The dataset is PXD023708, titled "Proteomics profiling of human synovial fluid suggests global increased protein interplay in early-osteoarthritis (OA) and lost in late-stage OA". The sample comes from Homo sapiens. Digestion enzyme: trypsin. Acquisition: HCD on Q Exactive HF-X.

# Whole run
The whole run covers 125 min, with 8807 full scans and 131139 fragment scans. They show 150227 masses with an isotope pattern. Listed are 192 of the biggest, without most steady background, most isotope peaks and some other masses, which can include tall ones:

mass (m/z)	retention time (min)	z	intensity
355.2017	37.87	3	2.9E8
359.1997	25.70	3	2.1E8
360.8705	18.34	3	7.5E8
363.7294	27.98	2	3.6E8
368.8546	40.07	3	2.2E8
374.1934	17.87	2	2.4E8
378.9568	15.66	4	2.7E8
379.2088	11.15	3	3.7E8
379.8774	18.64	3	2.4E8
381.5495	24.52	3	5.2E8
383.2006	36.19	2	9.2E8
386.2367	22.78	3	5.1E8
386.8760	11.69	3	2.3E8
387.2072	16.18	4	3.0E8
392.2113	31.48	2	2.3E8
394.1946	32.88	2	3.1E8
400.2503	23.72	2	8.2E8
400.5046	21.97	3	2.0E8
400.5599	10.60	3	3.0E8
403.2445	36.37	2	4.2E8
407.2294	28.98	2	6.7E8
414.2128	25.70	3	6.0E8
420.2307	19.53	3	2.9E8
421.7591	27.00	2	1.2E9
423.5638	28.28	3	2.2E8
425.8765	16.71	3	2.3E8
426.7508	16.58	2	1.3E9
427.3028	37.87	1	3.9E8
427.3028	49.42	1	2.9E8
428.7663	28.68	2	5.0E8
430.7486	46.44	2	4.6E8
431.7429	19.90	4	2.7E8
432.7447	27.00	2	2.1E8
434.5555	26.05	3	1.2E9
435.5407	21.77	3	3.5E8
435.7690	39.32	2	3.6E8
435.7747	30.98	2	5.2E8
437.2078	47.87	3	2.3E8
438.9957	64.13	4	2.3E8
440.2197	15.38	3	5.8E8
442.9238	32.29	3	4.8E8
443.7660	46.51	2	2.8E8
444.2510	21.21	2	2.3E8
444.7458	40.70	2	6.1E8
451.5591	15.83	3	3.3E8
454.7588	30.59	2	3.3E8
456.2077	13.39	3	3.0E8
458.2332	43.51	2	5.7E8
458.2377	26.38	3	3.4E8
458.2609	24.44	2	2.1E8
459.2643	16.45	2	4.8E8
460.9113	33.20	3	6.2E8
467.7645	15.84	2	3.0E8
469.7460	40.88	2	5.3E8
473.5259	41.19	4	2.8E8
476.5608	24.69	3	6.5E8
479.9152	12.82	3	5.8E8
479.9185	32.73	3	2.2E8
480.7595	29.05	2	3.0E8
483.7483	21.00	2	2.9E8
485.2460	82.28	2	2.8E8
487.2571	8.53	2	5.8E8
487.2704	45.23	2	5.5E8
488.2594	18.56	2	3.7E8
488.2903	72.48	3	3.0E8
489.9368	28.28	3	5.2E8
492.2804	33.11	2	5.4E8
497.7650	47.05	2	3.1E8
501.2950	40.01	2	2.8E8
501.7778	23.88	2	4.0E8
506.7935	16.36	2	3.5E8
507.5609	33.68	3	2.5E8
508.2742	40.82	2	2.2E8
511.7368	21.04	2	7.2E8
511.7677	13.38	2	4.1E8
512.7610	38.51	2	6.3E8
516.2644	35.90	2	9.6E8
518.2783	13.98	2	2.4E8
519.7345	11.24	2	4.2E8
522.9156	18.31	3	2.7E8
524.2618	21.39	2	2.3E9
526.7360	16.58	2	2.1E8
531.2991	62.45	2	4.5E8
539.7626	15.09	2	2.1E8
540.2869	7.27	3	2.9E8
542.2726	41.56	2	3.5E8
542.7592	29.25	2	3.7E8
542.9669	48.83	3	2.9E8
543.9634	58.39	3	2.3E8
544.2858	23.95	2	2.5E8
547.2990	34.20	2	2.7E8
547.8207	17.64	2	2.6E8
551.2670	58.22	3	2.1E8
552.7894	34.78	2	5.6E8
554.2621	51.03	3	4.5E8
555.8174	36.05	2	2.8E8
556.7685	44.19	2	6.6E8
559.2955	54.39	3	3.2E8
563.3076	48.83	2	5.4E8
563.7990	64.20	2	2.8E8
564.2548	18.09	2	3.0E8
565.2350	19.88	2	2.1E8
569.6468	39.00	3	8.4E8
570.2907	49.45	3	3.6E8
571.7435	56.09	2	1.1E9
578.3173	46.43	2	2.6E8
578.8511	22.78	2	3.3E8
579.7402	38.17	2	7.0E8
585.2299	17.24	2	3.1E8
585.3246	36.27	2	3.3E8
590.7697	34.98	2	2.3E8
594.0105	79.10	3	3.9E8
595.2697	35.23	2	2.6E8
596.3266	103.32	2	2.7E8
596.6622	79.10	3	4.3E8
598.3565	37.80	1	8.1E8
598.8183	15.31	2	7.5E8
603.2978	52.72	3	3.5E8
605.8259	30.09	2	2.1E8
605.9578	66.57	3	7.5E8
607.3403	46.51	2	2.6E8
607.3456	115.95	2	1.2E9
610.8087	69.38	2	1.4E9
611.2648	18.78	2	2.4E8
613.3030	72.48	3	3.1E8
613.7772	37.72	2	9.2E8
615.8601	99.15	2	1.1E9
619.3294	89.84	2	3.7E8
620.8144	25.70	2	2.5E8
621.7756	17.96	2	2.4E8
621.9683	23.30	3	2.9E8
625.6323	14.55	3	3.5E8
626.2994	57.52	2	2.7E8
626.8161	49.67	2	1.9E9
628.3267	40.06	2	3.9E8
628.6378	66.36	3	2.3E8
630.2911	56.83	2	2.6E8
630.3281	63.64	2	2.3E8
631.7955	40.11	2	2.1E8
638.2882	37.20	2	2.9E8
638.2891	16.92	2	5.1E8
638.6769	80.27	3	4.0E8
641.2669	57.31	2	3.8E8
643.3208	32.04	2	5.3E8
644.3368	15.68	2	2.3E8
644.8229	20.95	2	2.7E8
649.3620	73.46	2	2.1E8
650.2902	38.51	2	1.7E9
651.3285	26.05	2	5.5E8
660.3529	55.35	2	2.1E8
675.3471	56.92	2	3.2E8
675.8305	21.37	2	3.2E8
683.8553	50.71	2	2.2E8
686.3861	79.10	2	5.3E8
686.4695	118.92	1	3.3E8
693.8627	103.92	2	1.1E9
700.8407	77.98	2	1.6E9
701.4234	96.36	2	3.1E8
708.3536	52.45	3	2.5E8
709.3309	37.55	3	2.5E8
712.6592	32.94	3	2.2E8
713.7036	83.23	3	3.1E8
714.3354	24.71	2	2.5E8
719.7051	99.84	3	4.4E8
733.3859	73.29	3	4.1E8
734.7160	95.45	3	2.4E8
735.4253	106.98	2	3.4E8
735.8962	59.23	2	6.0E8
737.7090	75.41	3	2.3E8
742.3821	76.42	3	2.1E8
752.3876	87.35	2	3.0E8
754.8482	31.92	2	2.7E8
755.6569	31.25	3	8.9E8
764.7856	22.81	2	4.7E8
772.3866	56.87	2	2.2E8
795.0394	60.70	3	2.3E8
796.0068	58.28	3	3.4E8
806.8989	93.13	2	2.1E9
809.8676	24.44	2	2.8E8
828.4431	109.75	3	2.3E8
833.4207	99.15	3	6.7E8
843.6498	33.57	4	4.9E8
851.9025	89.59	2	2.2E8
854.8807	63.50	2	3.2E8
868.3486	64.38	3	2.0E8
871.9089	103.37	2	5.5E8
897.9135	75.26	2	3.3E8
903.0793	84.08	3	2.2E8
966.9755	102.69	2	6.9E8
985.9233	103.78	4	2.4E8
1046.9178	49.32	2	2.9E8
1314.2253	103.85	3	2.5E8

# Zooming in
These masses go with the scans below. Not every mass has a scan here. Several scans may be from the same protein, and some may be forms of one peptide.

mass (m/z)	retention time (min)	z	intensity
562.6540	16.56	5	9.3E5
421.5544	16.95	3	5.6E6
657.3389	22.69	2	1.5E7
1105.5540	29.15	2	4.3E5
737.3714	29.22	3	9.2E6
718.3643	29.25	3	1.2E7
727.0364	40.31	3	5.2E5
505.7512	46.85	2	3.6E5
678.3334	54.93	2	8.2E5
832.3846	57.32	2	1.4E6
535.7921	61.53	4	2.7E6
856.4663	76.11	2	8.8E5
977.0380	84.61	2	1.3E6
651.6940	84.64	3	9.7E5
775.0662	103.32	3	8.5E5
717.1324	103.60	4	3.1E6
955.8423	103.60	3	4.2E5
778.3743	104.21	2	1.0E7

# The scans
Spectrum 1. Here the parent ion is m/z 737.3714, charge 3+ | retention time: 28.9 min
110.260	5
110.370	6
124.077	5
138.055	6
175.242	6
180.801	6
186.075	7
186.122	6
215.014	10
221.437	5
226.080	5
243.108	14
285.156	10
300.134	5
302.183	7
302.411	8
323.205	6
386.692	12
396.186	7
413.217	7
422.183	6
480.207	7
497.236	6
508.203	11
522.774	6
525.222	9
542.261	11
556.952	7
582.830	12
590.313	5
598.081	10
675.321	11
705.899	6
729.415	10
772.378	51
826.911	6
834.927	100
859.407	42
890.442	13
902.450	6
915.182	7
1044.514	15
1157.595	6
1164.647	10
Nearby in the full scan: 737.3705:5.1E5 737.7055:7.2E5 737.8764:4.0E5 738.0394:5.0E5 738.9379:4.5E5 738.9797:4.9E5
Fragment assignments:
* 422.183 = y3 +C[Carbamidomethyl]SR
* 675.321 = y6 +PGV
* 772.378 = y7 +P
* 386.692 = y7 2+
* 859.407 = y8 +S
* 1044.514 = y9 +K[Carbamidomethyl]
* 522.774 = y9 2+
* 1157.595 = y10 +L
* 834.927 = y16 2+
* 285.156 = b3 +LGN
* 413.217 = b4 +Q
* 542.261 = b5 +E
* 890.442 = y17-H2O 2+
* 396.186 = b4-NH3
* 525.222 = b5-NH3
* 243.108 = internal NQ
Plausible peptides: {"LGNQEPGGQTALK[Carbamidomethyl]SPPGVC[Carbamidomethyl]SR": "40%"}
Source protein: Alpha-2-antiplasmin (SERPINF2, P08697), if the peptide is right

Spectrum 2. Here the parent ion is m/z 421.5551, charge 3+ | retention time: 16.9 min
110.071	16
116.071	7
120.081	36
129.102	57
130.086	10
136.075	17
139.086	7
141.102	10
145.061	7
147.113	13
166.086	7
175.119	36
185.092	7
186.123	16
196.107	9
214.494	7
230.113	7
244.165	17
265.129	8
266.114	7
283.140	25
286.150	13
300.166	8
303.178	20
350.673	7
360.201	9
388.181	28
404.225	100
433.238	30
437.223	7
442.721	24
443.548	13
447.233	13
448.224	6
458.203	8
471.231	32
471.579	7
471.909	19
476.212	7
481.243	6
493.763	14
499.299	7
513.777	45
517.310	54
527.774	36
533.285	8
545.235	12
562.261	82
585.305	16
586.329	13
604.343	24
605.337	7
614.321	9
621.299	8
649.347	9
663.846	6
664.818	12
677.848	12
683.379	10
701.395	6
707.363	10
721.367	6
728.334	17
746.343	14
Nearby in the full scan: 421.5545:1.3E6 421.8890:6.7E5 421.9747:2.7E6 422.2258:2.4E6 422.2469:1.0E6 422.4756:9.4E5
Fragment assignments:
* 175.119 = y1 +R
* 303.178 = y2 +Q
* 404.225 = y3 +T
* 517.310 = y4 +L
* 604.343 = y5 +S
* 701.395 = y6 +P
* 300.166 = b2 +NK[Carbamidomethyl]
* 447.233 = b3 +F
* 562.261 = b4 +D
* 746.343 = b6 +PS
* 286.150 = y2-NH3
* 499.299 = y4-H2O
* 586.329 = y5-H2O
* 683.379 = y6-H2O
* 283.140 = b2-NH3
* 545.235 = b4-NH3
* 728.334 = b6-H2O
* 185.092 = internal PS
* 230.113 = internal TQ
* 120.081 = Imm-F
Plausible peptides: {"NK[Carbamidomethyl]FDPSLTQR": "55%", "[Carbamidomethyl]-NKFDPSLTQR": "20%"}
Too few site-determining ions to place the modification firmly.
Source protein: Alpha-2-antiplasmin (SERPINF2, P08697), if the peptide is right

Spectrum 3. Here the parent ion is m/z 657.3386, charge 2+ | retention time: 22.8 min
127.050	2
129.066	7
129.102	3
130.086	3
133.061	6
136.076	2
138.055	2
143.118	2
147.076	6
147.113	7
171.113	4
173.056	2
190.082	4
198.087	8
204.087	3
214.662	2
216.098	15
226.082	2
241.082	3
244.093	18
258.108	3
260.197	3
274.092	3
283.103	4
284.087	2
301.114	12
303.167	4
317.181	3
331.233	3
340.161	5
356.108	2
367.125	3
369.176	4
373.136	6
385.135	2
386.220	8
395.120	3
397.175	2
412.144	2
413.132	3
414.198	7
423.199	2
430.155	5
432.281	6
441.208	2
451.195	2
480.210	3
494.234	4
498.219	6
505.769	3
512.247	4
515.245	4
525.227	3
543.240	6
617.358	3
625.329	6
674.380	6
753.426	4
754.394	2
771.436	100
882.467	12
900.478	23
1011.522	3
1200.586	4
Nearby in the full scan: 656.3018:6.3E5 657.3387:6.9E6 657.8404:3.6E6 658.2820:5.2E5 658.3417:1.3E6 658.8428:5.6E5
Fragment assignments:
* 147.113 = y1 +K
* 260.197 = y2 +L
* 331.233 = y3 +A
* 432.281 = y4 +T
* 617.358 = y6 +GQ
* 674.380 = y7 +G
* 771.436 = y8 +P
* 386.220 = y8 2+
* 900.478 = y9 +E
* 1200.586 = y12 +GN[Deamidated]Q
* 171.113 = b2 +LG
* 414.198 = b4 +N[Deamidated]Q
* 543.240 = b5 +E
* 129.102 = y1-H2O
* 130.086 = y1-NH3
* 753.426 = y8-H2O
* 882.467 = y9-H2O
* 505.769 = y10-H2O 2+
* 397.175 = b4-NH3
* 525.227 = b5-H2O
* 143.118 = a2
* 515.245 = a5
* 173.056 = internal GN[Deamidated]
* 216.098 = internal N[Deamidated]Q-CO
* 244.093 = internal N[Deamidated]Q
* 258.108 = internal QE
* 301.114 = internal GN[Deamidated]Q
* 340.161 = internal PGGQ
* 373.136 = internal N[Deamidated]QE
* 430.155 = internal GN[Deamidated]QE
* 441.208 = internal PGGQT
* 512.247 = internal PGGQTA
Plausible peptides: {"LGN[Deamidated]QEPGGQTALK": "85%", "LGNQ[Deamidated]EPGGQTALK": "10%"}
Too few site-determining ions to place the modification firmly.
Source protein: Alpha-2-antiplasmin (SERPINF2, P08697)

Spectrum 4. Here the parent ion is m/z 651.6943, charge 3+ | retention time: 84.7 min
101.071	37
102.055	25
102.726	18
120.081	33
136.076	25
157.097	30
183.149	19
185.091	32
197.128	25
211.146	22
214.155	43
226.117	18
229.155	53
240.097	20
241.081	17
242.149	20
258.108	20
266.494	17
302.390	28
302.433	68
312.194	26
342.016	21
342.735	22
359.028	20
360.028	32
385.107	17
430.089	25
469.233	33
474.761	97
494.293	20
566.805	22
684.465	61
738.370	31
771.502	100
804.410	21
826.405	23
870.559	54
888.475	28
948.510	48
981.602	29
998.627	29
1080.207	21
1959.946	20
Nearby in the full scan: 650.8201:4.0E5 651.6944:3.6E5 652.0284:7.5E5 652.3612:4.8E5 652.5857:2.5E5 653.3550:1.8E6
Fragment assignments:
* 684.465 = y6
* 342.735 = y6 2+
* 771.502 = y7 +S
* 870.559 = y8 +V
* 998.627 = y9 +Q
* 242.149 = b2 +QL
* 826.405 = b8
* 229.155 = y4-NH3 2+
* 981.602 = y9-NH3
* 469.233 = b5-H2O
* 101.071 = a1
* 214.155 = a2
* 312.194 = internal PLT
* 102.055 = Imm-E
Plausible peptides: {"QLTSGPNQEQVSPLTLLK": "90%"}
Source protein: Alpha-2-antiplasmin (SERPINF2, P08697)

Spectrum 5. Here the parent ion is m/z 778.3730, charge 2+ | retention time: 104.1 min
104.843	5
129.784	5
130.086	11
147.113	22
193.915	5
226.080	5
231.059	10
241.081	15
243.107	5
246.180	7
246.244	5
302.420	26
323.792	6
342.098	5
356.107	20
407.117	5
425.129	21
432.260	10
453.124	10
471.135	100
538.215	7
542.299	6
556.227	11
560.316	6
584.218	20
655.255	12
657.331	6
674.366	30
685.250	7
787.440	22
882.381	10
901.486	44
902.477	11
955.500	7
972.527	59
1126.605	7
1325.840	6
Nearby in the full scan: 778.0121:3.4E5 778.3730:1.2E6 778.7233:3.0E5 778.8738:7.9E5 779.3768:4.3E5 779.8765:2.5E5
Fragment assignments:
* 147.113 = y1 +K
* 246.180 = y2 +V
* 432.260 = y3 +W
* 560.316 = y4 +Q
* 674.366 = y5 +N
* 787.440 = y6 +I
* 901.486 = y7 +N
* 972.527 = y8 +A
* 241.081 = b2 +[Gln->pyro-Glu]-QE
* 356.107 = b3 +D
* 471.135 = b4 +D
* 584.218 = b5 +L
* 655.255 = b6 +A
* 882.381 = b8 +NI
* 130.086 = y1-NH3
* 657.331 = y5-NH3
* 955.500 = y8-NH3
* 453.124 = b4-H2O
* 556.227 = a5
* 231.059 = internal DD
* 243.107 = internal NQ
Plausible peptides: {"[Gln->pyro-Glu]-QEDDLANINQWVK": "99%"}
Source protein: Alpha-2-antiplasmin (SERPINF2, P08697)

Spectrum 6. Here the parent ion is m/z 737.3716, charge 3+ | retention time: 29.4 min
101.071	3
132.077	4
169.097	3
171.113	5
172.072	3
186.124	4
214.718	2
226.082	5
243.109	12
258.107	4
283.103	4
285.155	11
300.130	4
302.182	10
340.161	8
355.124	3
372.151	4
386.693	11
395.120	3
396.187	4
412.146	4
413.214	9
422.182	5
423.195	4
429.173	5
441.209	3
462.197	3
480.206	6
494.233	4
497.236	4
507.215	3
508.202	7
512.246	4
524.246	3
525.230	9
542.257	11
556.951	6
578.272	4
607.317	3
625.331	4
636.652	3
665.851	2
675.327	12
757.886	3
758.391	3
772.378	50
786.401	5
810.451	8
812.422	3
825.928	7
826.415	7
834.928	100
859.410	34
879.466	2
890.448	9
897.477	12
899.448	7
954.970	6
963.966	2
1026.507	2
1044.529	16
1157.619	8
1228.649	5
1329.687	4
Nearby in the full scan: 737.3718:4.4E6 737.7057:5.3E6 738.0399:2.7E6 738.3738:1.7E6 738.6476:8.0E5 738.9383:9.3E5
Fragment assignments:
* 422.182 = y3 +C[Carbamidomethyl]SR
* 578.272 = y5 +GV
* 675.327 = y6 +P
* 772.378 = y7 +P
* 386.693 = y7 2+
* 859.410 = y8 +S
* 1044.529 = y9 +K[Carbamidomethyl]
* 1157.619 = y10 +L
* 1228.649 = y11 +A
* 1329.687 = y12 +T
* 757.886 = y14 2+ +GQ
* 786.401 = y15 2+ +G
* 834.928 = y16 2+ +P
* 899.448 = y17 2+ +E
* 171.113 = b2 +LG
* 285.155 = b3 +N
* 413.214 = b4 +Q
* 542.257 = b5 +E
* 1026.507 = y9-H2O
* 825.928 = y16-H2O 2+
* 826.415 = y16-NH3 2+
* 890.448 = y17-H2O 2+
* 954.970 = y18-NH3 2+
* 396.187 = b4-NH3
* 524.246 = b5-H2O
* 525.230 = b5-NH3
* 172.072 = internal GN
* 243.109 = internal NQ
* 258.107 = internal QE
* 300.130 = internal GNQ
* 340.161 = internal PGGQ
* 372.151 = internal NQE
* 429.173 = internal GNQE
* 441.209 = internal PGGQT
* 512.246 = internal PGGQTA
* 101.071 = Imm-Q
* 758.391 = y14 2+ iso1
Plausible peptides: {"LGNQEPGGQTALK[Carbamidomethyl]SPPGVC[Carbamidomethyl]SR": "90%"}
Source protein: Alpha-2-antiplasmin (SERPINF2, P08697)

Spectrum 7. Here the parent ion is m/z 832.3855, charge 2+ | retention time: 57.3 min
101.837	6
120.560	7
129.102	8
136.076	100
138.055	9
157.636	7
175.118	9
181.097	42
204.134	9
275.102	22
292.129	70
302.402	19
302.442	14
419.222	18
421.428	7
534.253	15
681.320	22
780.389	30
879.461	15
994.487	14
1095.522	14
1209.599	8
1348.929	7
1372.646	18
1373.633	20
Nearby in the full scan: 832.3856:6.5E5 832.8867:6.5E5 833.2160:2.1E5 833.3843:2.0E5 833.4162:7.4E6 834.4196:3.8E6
Fragment assignments:
* 204.134 = y2 +GK
* 419.222 = y4 +SQ
* 534.253 = y5 +D
* 681.320 = y6 +F
* 780.389 = y7 +V
* 879.461 = y8 +V
* 994.487 = y9 +D
* 1095.522 = y10 +T
* 1372.646 = y12 +YN
* 292.129 = b2 +YQ
* 129.102 = y1-H2O
* 275.102 = b2-NH3
* 136.076 = Imm-Y
Plausible peptides: {"YQYNTDVVFDSQGK": "99%"}
Source protein: Pantetheinase (VNN1, O95497)

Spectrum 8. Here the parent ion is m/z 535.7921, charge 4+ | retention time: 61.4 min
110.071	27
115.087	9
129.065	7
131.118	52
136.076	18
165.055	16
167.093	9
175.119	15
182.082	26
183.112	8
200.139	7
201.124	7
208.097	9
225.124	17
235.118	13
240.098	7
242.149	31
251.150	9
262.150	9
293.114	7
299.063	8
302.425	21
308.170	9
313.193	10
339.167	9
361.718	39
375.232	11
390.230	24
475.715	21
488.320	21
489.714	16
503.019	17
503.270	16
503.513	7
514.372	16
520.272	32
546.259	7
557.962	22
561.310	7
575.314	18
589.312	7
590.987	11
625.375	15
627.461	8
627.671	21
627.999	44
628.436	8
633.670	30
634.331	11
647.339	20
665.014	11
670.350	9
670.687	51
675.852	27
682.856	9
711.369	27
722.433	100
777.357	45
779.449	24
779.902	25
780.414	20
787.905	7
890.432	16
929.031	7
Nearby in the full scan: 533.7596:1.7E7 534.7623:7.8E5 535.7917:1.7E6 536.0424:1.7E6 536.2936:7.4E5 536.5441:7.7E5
Fragment assignments:
* 175.119 = y1 +R
* 262.150 = y2 +S
* 375.232 = y3 +L
* 488.320 = y4 +L
* 625.375 = y5 +H
* 313.193 = y5 2+
* 722.433 = y6 +P
* 361.718 = y6 2+
* 575.314 = y10 2+
* 647.339 = y12 2+ +GS
* 682.856 = y13 2+ +A
* 779.902 = y14 2+ +H[Carbamidomethyl]
* 520.272 = y14 3+
* 557.962 = y15 3+ +L
* 590.987 = y16 3+ +V
* 633.670 = y17 3+ +Q
* 242.149 = b2 +LQ
* 589.312 = b16 3+
* 225.124 = b2-NH3
* 110.071 = Imm-H
Plausible peptides: {"LQQVLH[Carbamidomethyl]AGSGPC[Carbamidomethyl]LPHLLSR": "30%"}
Source protein: Alpha-2-antiplasmin (SERPINF2, P08697), if the peptide is right

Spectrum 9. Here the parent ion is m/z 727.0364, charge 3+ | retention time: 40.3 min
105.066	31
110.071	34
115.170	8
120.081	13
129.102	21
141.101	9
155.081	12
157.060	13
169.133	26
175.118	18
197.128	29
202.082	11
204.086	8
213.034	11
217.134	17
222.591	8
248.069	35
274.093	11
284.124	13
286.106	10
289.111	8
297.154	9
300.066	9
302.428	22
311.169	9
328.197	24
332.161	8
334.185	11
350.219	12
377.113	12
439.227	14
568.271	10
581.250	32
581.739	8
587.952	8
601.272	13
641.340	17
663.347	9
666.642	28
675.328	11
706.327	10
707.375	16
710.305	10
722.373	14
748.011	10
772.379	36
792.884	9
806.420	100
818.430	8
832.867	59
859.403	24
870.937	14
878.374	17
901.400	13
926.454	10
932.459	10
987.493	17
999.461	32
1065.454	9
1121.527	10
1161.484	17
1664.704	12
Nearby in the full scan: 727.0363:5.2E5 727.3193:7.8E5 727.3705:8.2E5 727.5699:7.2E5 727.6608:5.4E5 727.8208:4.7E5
Fragment assignments:
* 175.118 = y1 +R
* 675.328 = y6
* 772.379 = y7 +P
* 859.403 = y8 +S
* 987.493 = y9 +K
* 806.420 = y16 2+
* 870.937 = y17 2+ +E
* 197.128 = b2 +[Delta:H(2)C(2)]-LG
* 311.169 = b3 +N
* 439.227 = b4 +Q
* 568.271 = b5 +E
* 926.454 = y18-NH3 2+
* 169.133 = a2
* 284.124 = internal EPG
Plausible peptides: {"[Delta:H(2)C(2)]-LGNQEPGGQTALKSPPGVC[Carbamidomethyl]SR": "35%"}
Source protein: Alpha-2-antiplasmin (SERPINF2, P08697), if the peptide is right

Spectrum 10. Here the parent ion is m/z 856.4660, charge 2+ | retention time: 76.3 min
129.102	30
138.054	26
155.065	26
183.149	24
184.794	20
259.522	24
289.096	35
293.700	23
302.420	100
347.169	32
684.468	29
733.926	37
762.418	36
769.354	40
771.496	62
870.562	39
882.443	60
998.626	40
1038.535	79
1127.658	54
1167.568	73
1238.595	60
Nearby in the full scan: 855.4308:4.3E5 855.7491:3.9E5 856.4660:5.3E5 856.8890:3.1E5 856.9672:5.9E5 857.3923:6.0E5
Against scan 4, this peptide measures about 241.14 Da lighter. Shared peaks include that scan's y6, y7, y8 and y9.
Fragment assignments:
* 684.468 = y6
* 771.496 = y7 +S
* 870.562 = y8 +V
* 998.626 = y9 +Q
* 1127.658 = y10 +E
* 733.926 = y13 2+ +PNQ
* 762.418 = y14 2+ +G
* 1238.595 = b12
* 129.102 = y1-H2O
Plausible peptides: {"TSGPNQEQVSPLTLLK": "99%"}
Source protein: Alpha-2-antiplasmin (SERPINF2, P08697)

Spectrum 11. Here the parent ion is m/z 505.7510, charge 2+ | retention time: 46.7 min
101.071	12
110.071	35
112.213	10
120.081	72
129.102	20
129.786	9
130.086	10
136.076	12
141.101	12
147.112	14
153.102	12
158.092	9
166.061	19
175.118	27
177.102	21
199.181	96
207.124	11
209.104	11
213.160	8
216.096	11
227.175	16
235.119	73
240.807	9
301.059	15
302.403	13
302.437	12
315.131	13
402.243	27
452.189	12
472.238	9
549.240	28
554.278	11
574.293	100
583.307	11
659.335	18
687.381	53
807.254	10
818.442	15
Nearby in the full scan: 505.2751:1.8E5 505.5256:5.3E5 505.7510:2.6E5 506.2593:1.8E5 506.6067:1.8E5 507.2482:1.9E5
Fragment assignments: no ion series assigned
Plausible peptides: unidentified

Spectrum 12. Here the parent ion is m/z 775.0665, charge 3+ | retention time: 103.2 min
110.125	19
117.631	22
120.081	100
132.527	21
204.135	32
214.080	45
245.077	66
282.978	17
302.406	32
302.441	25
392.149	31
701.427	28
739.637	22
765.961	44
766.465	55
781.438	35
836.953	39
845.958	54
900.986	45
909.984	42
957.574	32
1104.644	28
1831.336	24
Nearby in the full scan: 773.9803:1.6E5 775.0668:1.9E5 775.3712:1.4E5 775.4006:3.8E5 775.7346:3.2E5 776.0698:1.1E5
Fragment assignments:
* 204.135 = y2 +GK
* 701.427 = y7
* 957.574 = y10 +GAK
* 1104.644 = y11 +F
* 781.438 = y15 2+
* 909.984 = y17 2+ +EQ
* 245.077 = b2 +ED
* 392.149 = b3 +F
* 836.953 = y16-NH3 2+
* 900.986 = y17-H2O 2+
* 120.081 = Imm-F
Plausible peptides: {"EDFLEQSEQLFGAKPVSLTGK": "90%"}
Source protein: Alpha-2-antiplasmin (SERPINF2, P08697)

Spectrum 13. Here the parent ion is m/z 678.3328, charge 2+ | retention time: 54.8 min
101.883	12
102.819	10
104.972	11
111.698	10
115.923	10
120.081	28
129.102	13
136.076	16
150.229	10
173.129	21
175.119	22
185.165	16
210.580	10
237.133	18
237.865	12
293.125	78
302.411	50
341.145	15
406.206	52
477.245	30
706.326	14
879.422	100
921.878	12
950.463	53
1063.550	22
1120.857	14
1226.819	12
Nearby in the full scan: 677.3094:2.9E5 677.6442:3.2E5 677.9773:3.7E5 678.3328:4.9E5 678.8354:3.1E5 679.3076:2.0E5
Fragment assignments:
* 879.422 = y7
* 950.463 = y8 +A
* 1063.550 = y9 +I
* 293.125 = b2 +[Delta:H(2)C(2)]-EH
* 406.206 = b3 +I
* 477.245 = b4 +A
Plausible peptides: {"[Delta:H(2)C(2)]-EHIAKRAMENM": "40%"}
Source protein: Secretogranin-2 (SCG2, P13521), if the peptide is right

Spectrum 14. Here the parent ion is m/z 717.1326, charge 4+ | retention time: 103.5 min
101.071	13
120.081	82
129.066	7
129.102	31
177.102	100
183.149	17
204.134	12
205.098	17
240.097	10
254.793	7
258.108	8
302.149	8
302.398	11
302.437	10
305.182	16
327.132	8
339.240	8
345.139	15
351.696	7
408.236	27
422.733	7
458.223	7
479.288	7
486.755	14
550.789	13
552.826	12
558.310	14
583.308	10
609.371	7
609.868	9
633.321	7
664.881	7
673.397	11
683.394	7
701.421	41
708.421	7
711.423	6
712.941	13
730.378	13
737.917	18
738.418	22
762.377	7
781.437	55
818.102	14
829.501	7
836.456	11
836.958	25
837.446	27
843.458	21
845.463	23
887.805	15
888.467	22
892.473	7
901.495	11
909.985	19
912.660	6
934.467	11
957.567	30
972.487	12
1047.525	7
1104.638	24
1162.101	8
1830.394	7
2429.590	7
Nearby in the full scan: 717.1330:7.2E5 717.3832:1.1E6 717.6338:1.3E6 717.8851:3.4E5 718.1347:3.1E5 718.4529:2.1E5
Against scan 12, this peptide measures about 542.32 Da heavier. The peaks in common include that scan's y2, y7, y10, y11, y15 2+ and y17 2+. Shifted by that mass: that scan's b3 to 934.467 (b8 here).
Fragment assignments:
* 204.134 = y2 +GK
* 305.182 = y3 +T
* 701.421 = y7
* 829.501 = y8 +K
* 957.567 = y10 +GA
* 479.288 = y10 2+
* 1104.638 = y11 +F
* 552.826 = y11 2+
* 609.371 = y12 2+ +L
* 673.397 = y13 2+ +Q
* 737.917 = y14 2+ +E
* 781.437 = y15 2+ +S
* 845.463 = y16 2+ +Q
* 909.985 = y17 2+ +E
* 1162.101 = y21 2+
* 887.805 = y24 3+ +PIK
* 205.098 = b2 +GF
* 302.149 = b3 +P
* 934.467 = b8
* 129.102 = y1-H2O
* 664.881 = y13-NH3 2+
* 836.456 = y16-H2O 2+
* 836.958 = y16-NH3 2+
* 177.102 = a2
* 129.066 = internal GA
* 240.097 = internal EQ-H2O
* 258.108 = internal EQ
* 327.132 = internal EQS-H2O
* 339.240 = internal PIK
* 345.139 = internal EQS
* 458.223 = internal LEQS
* 583.308 = internal PIKED
* 730.378 = internal PIKEDF
* 101.071 = Imm-Q
* 120.081 = Imm-F
* 609.868 = y12 2+ iso1
* 738.418 = y14 2+ iso1
Plausible peptides: {"GFPIKEDFLEQSEQLFGAKPVSLTGK": "99%"}
Source protein: Alpha-2-antiplasmin (SERPINF2, P08697)

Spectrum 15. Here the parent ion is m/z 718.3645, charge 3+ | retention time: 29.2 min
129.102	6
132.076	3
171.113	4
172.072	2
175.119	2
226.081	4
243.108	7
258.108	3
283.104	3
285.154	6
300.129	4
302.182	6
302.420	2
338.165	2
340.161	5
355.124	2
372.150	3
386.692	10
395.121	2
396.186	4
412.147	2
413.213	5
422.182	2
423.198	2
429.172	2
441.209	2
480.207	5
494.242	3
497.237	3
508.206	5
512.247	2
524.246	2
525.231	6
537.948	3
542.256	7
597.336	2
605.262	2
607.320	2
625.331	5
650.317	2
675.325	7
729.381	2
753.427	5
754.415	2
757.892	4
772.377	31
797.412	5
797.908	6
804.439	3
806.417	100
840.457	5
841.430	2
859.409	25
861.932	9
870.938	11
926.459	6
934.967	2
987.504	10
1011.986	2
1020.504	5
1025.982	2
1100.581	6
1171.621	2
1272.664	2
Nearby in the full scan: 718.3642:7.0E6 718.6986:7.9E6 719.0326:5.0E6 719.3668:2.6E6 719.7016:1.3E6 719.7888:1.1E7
Relative to scan 6, this peptide measures about 57.02 Da lighter. Shared peaks include that scan's b3, b4, b5, y3, y6, y7, y7 2+ and y8. Shifted by that mass, divided by the ion's charge: scan 6's y9 to 987.504, y10 to 1100.581, y11 to 1171.621, y12 to 1272.664, y14 2+ to 729.381.
Fragment assignments:
* 175.119 = y1 +R
* 422.182 = y3 +C[Carbamidomethyl]S
* 675.325 = y6 +PGV
* 338.165 = y6 2+
* 772.377 = y7 +P
* 386.692 = y7 2+
* 859.409 = y8 +S
* 987.504 = y9 +K
* 1100.581 = y10 +L
* 1171.621 = y11 +A
* 1272.664 = y12 +T
* 729.381 = y14 2+ +GQ
* 757.892 = y15 2+ +G
* 806.417 = y16 2+ +P
* 870.938 = y17 2+ +E
* 934.967 = y18 2+ +Q
* 1020.504 = y20 2+ +GN
* 171.113 = b2 +LG
* 285.154 = b3 +N
* 413.213 = b4 +Q
* 542.256 = b5 +E
* 797.412 = y16-H2O 2+
* 797.908 = y16-NH3 2+
* 861.932 = y17-H2O 2+
* 926.459 = y18-NH3 2+
* 1011.986 = y20-NH3 2+
* 396.186 = b4-NH3
* 524.246 = b5-H2O
* 525.231 = b5-NH3
* 172.072 = internal GN
* 243.108 = internal NQ
* 258.108 = internal QE
* 300.129 = internal GNQ
* 340.161 = internal PGGQ
* 372.150 = internal NQE
* 429.172 = internal GNQE
* 441.209 = internal PGGQT
* 512.247 = internal PGGQTA
Plausible peptides: {"LGNQEPGGQTALKSPPGVC[Carbamidomethyl]SR": "99%"}
Source protein: Alpha-2-antiplasmin (SERPINF2, P08697)

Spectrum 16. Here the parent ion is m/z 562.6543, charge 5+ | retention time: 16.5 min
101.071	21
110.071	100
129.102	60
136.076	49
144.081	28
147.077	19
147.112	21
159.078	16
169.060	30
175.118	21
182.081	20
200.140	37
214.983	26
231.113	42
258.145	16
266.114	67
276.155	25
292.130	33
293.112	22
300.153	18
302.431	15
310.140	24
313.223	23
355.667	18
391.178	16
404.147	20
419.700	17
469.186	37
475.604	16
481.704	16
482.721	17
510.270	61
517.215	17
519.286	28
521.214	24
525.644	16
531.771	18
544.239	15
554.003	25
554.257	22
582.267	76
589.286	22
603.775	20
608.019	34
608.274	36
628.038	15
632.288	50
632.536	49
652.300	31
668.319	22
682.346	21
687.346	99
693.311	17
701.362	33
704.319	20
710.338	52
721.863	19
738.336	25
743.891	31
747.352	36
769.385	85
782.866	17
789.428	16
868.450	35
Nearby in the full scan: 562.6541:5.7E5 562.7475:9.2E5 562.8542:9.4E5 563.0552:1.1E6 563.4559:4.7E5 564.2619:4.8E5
Fragment assignments:
* 175.118 = y1 +R
* 519.286 = y5
* 682.346 = y6 +Y
* 769.385 = y7 +S
* 868.450 = y8 +V
* 531.771 = y10 2+ +GH
* 589.286 = y11 2+ +N[Deamidated]
* 668.319 = y13 2+ +SA
* 747.352 = y15 2+ +SA
* 782.866 = y16 2+ +A
* 738.336 = y22 3+
* 521.214 = b16 3+
* 169.060 = b2-H2O
* 266.114 = b3-H2O
* 159.078 = a2
* 258.145 = internal SAV
* 110.071 = Imm-H
* 136.076 = Imm-Y
Plausible peptides: {"EGPPSEHSGTEHASASAN[Deamidated]GHVSYSAVSR": "90%"}
Source protein: Isoform Beta of Poliovirus receptor (PVR, P15151-2)

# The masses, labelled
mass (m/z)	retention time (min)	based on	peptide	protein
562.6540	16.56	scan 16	EGPPSEHSGTEHASASAN[Deamidated]GHVSYSAVSR	PVR
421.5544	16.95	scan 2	NK[Carbamidomethyl]FDPSLTQR (uncertain)	SERPINF2, if the peptide is right
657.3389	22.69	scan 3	LGN[Deamidated]QEPGGQTALK (site uncertain)	SERPINF2
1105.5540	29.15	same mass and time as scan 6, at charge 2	LGNQEPGGQTALK[Carbamidomethyl]SPPGVC[Carbamidomethyl]SR	SERPINF2
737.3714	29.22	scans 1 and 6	LGNQEPGGQTALK[Carbamidomethyl]SPPGVC[Carbamidomethyl]SR	SERPINF2
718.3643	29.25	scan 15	LGNQEPGGQTALKSPPGVC[Carbamidomethyl]SR	SERPINF2
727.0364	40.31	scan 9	[Delta:H(2)C(2)]-LGNQEPGGQTALKSPPGVC[Carbamidomethyl]SR (only a guess)	SERPINF2, if the peptide is right
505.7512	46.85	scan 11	not assigned	-
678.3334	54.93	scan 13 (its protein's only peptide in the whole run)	[Delta:H(2)C(2)]-EHIAKRAMENM (only a guess)	SCG2, if the peptide is right (rests on one peptide)
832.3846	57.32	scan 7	YQYNTDVVFDSQGK	VNN1
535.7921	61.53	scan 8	LQQVLH[Carbamidomethyl]AGSGPC[Carbamidomethyl]LPHLLSR (only a guess)	SERPINF2, if the peptide is right
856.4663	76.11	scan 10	TSGPNQEQVSPLTLLK	SERPINF2
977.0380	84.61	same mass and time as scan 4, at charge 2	QLTSGPNQEQVSPLTLLK	SERPINF2
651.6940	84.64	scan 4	QLTSGPNQEQVSPLTLLK	SERPINF2
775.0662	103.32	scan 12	EDFLEQSEQLFGAKPVSLTGK	SERPINF2
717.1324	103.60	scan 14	GFPIKEDFLEQSEQLFGAKPVSLTGK	SERPINF2
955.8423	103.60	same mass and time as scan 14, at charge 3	GFPIKEDFLEQSEQLFGAKPVSLTGK	SERPINF2
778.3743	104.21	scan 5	[Gln->pyro-Glu]-QEDDLANINQWVK	SERPINF2

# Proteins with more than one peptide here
- Scans 3, 4, 5, 6, 10, 12, 14 and 15: 7 peptides of Alpha-2-antiplasmin (SERPINF2, P08697). These scans cover residues 34-72 and 171-209 of its 491 residues. Scans 1, 2, 8 and 9 may belong here too.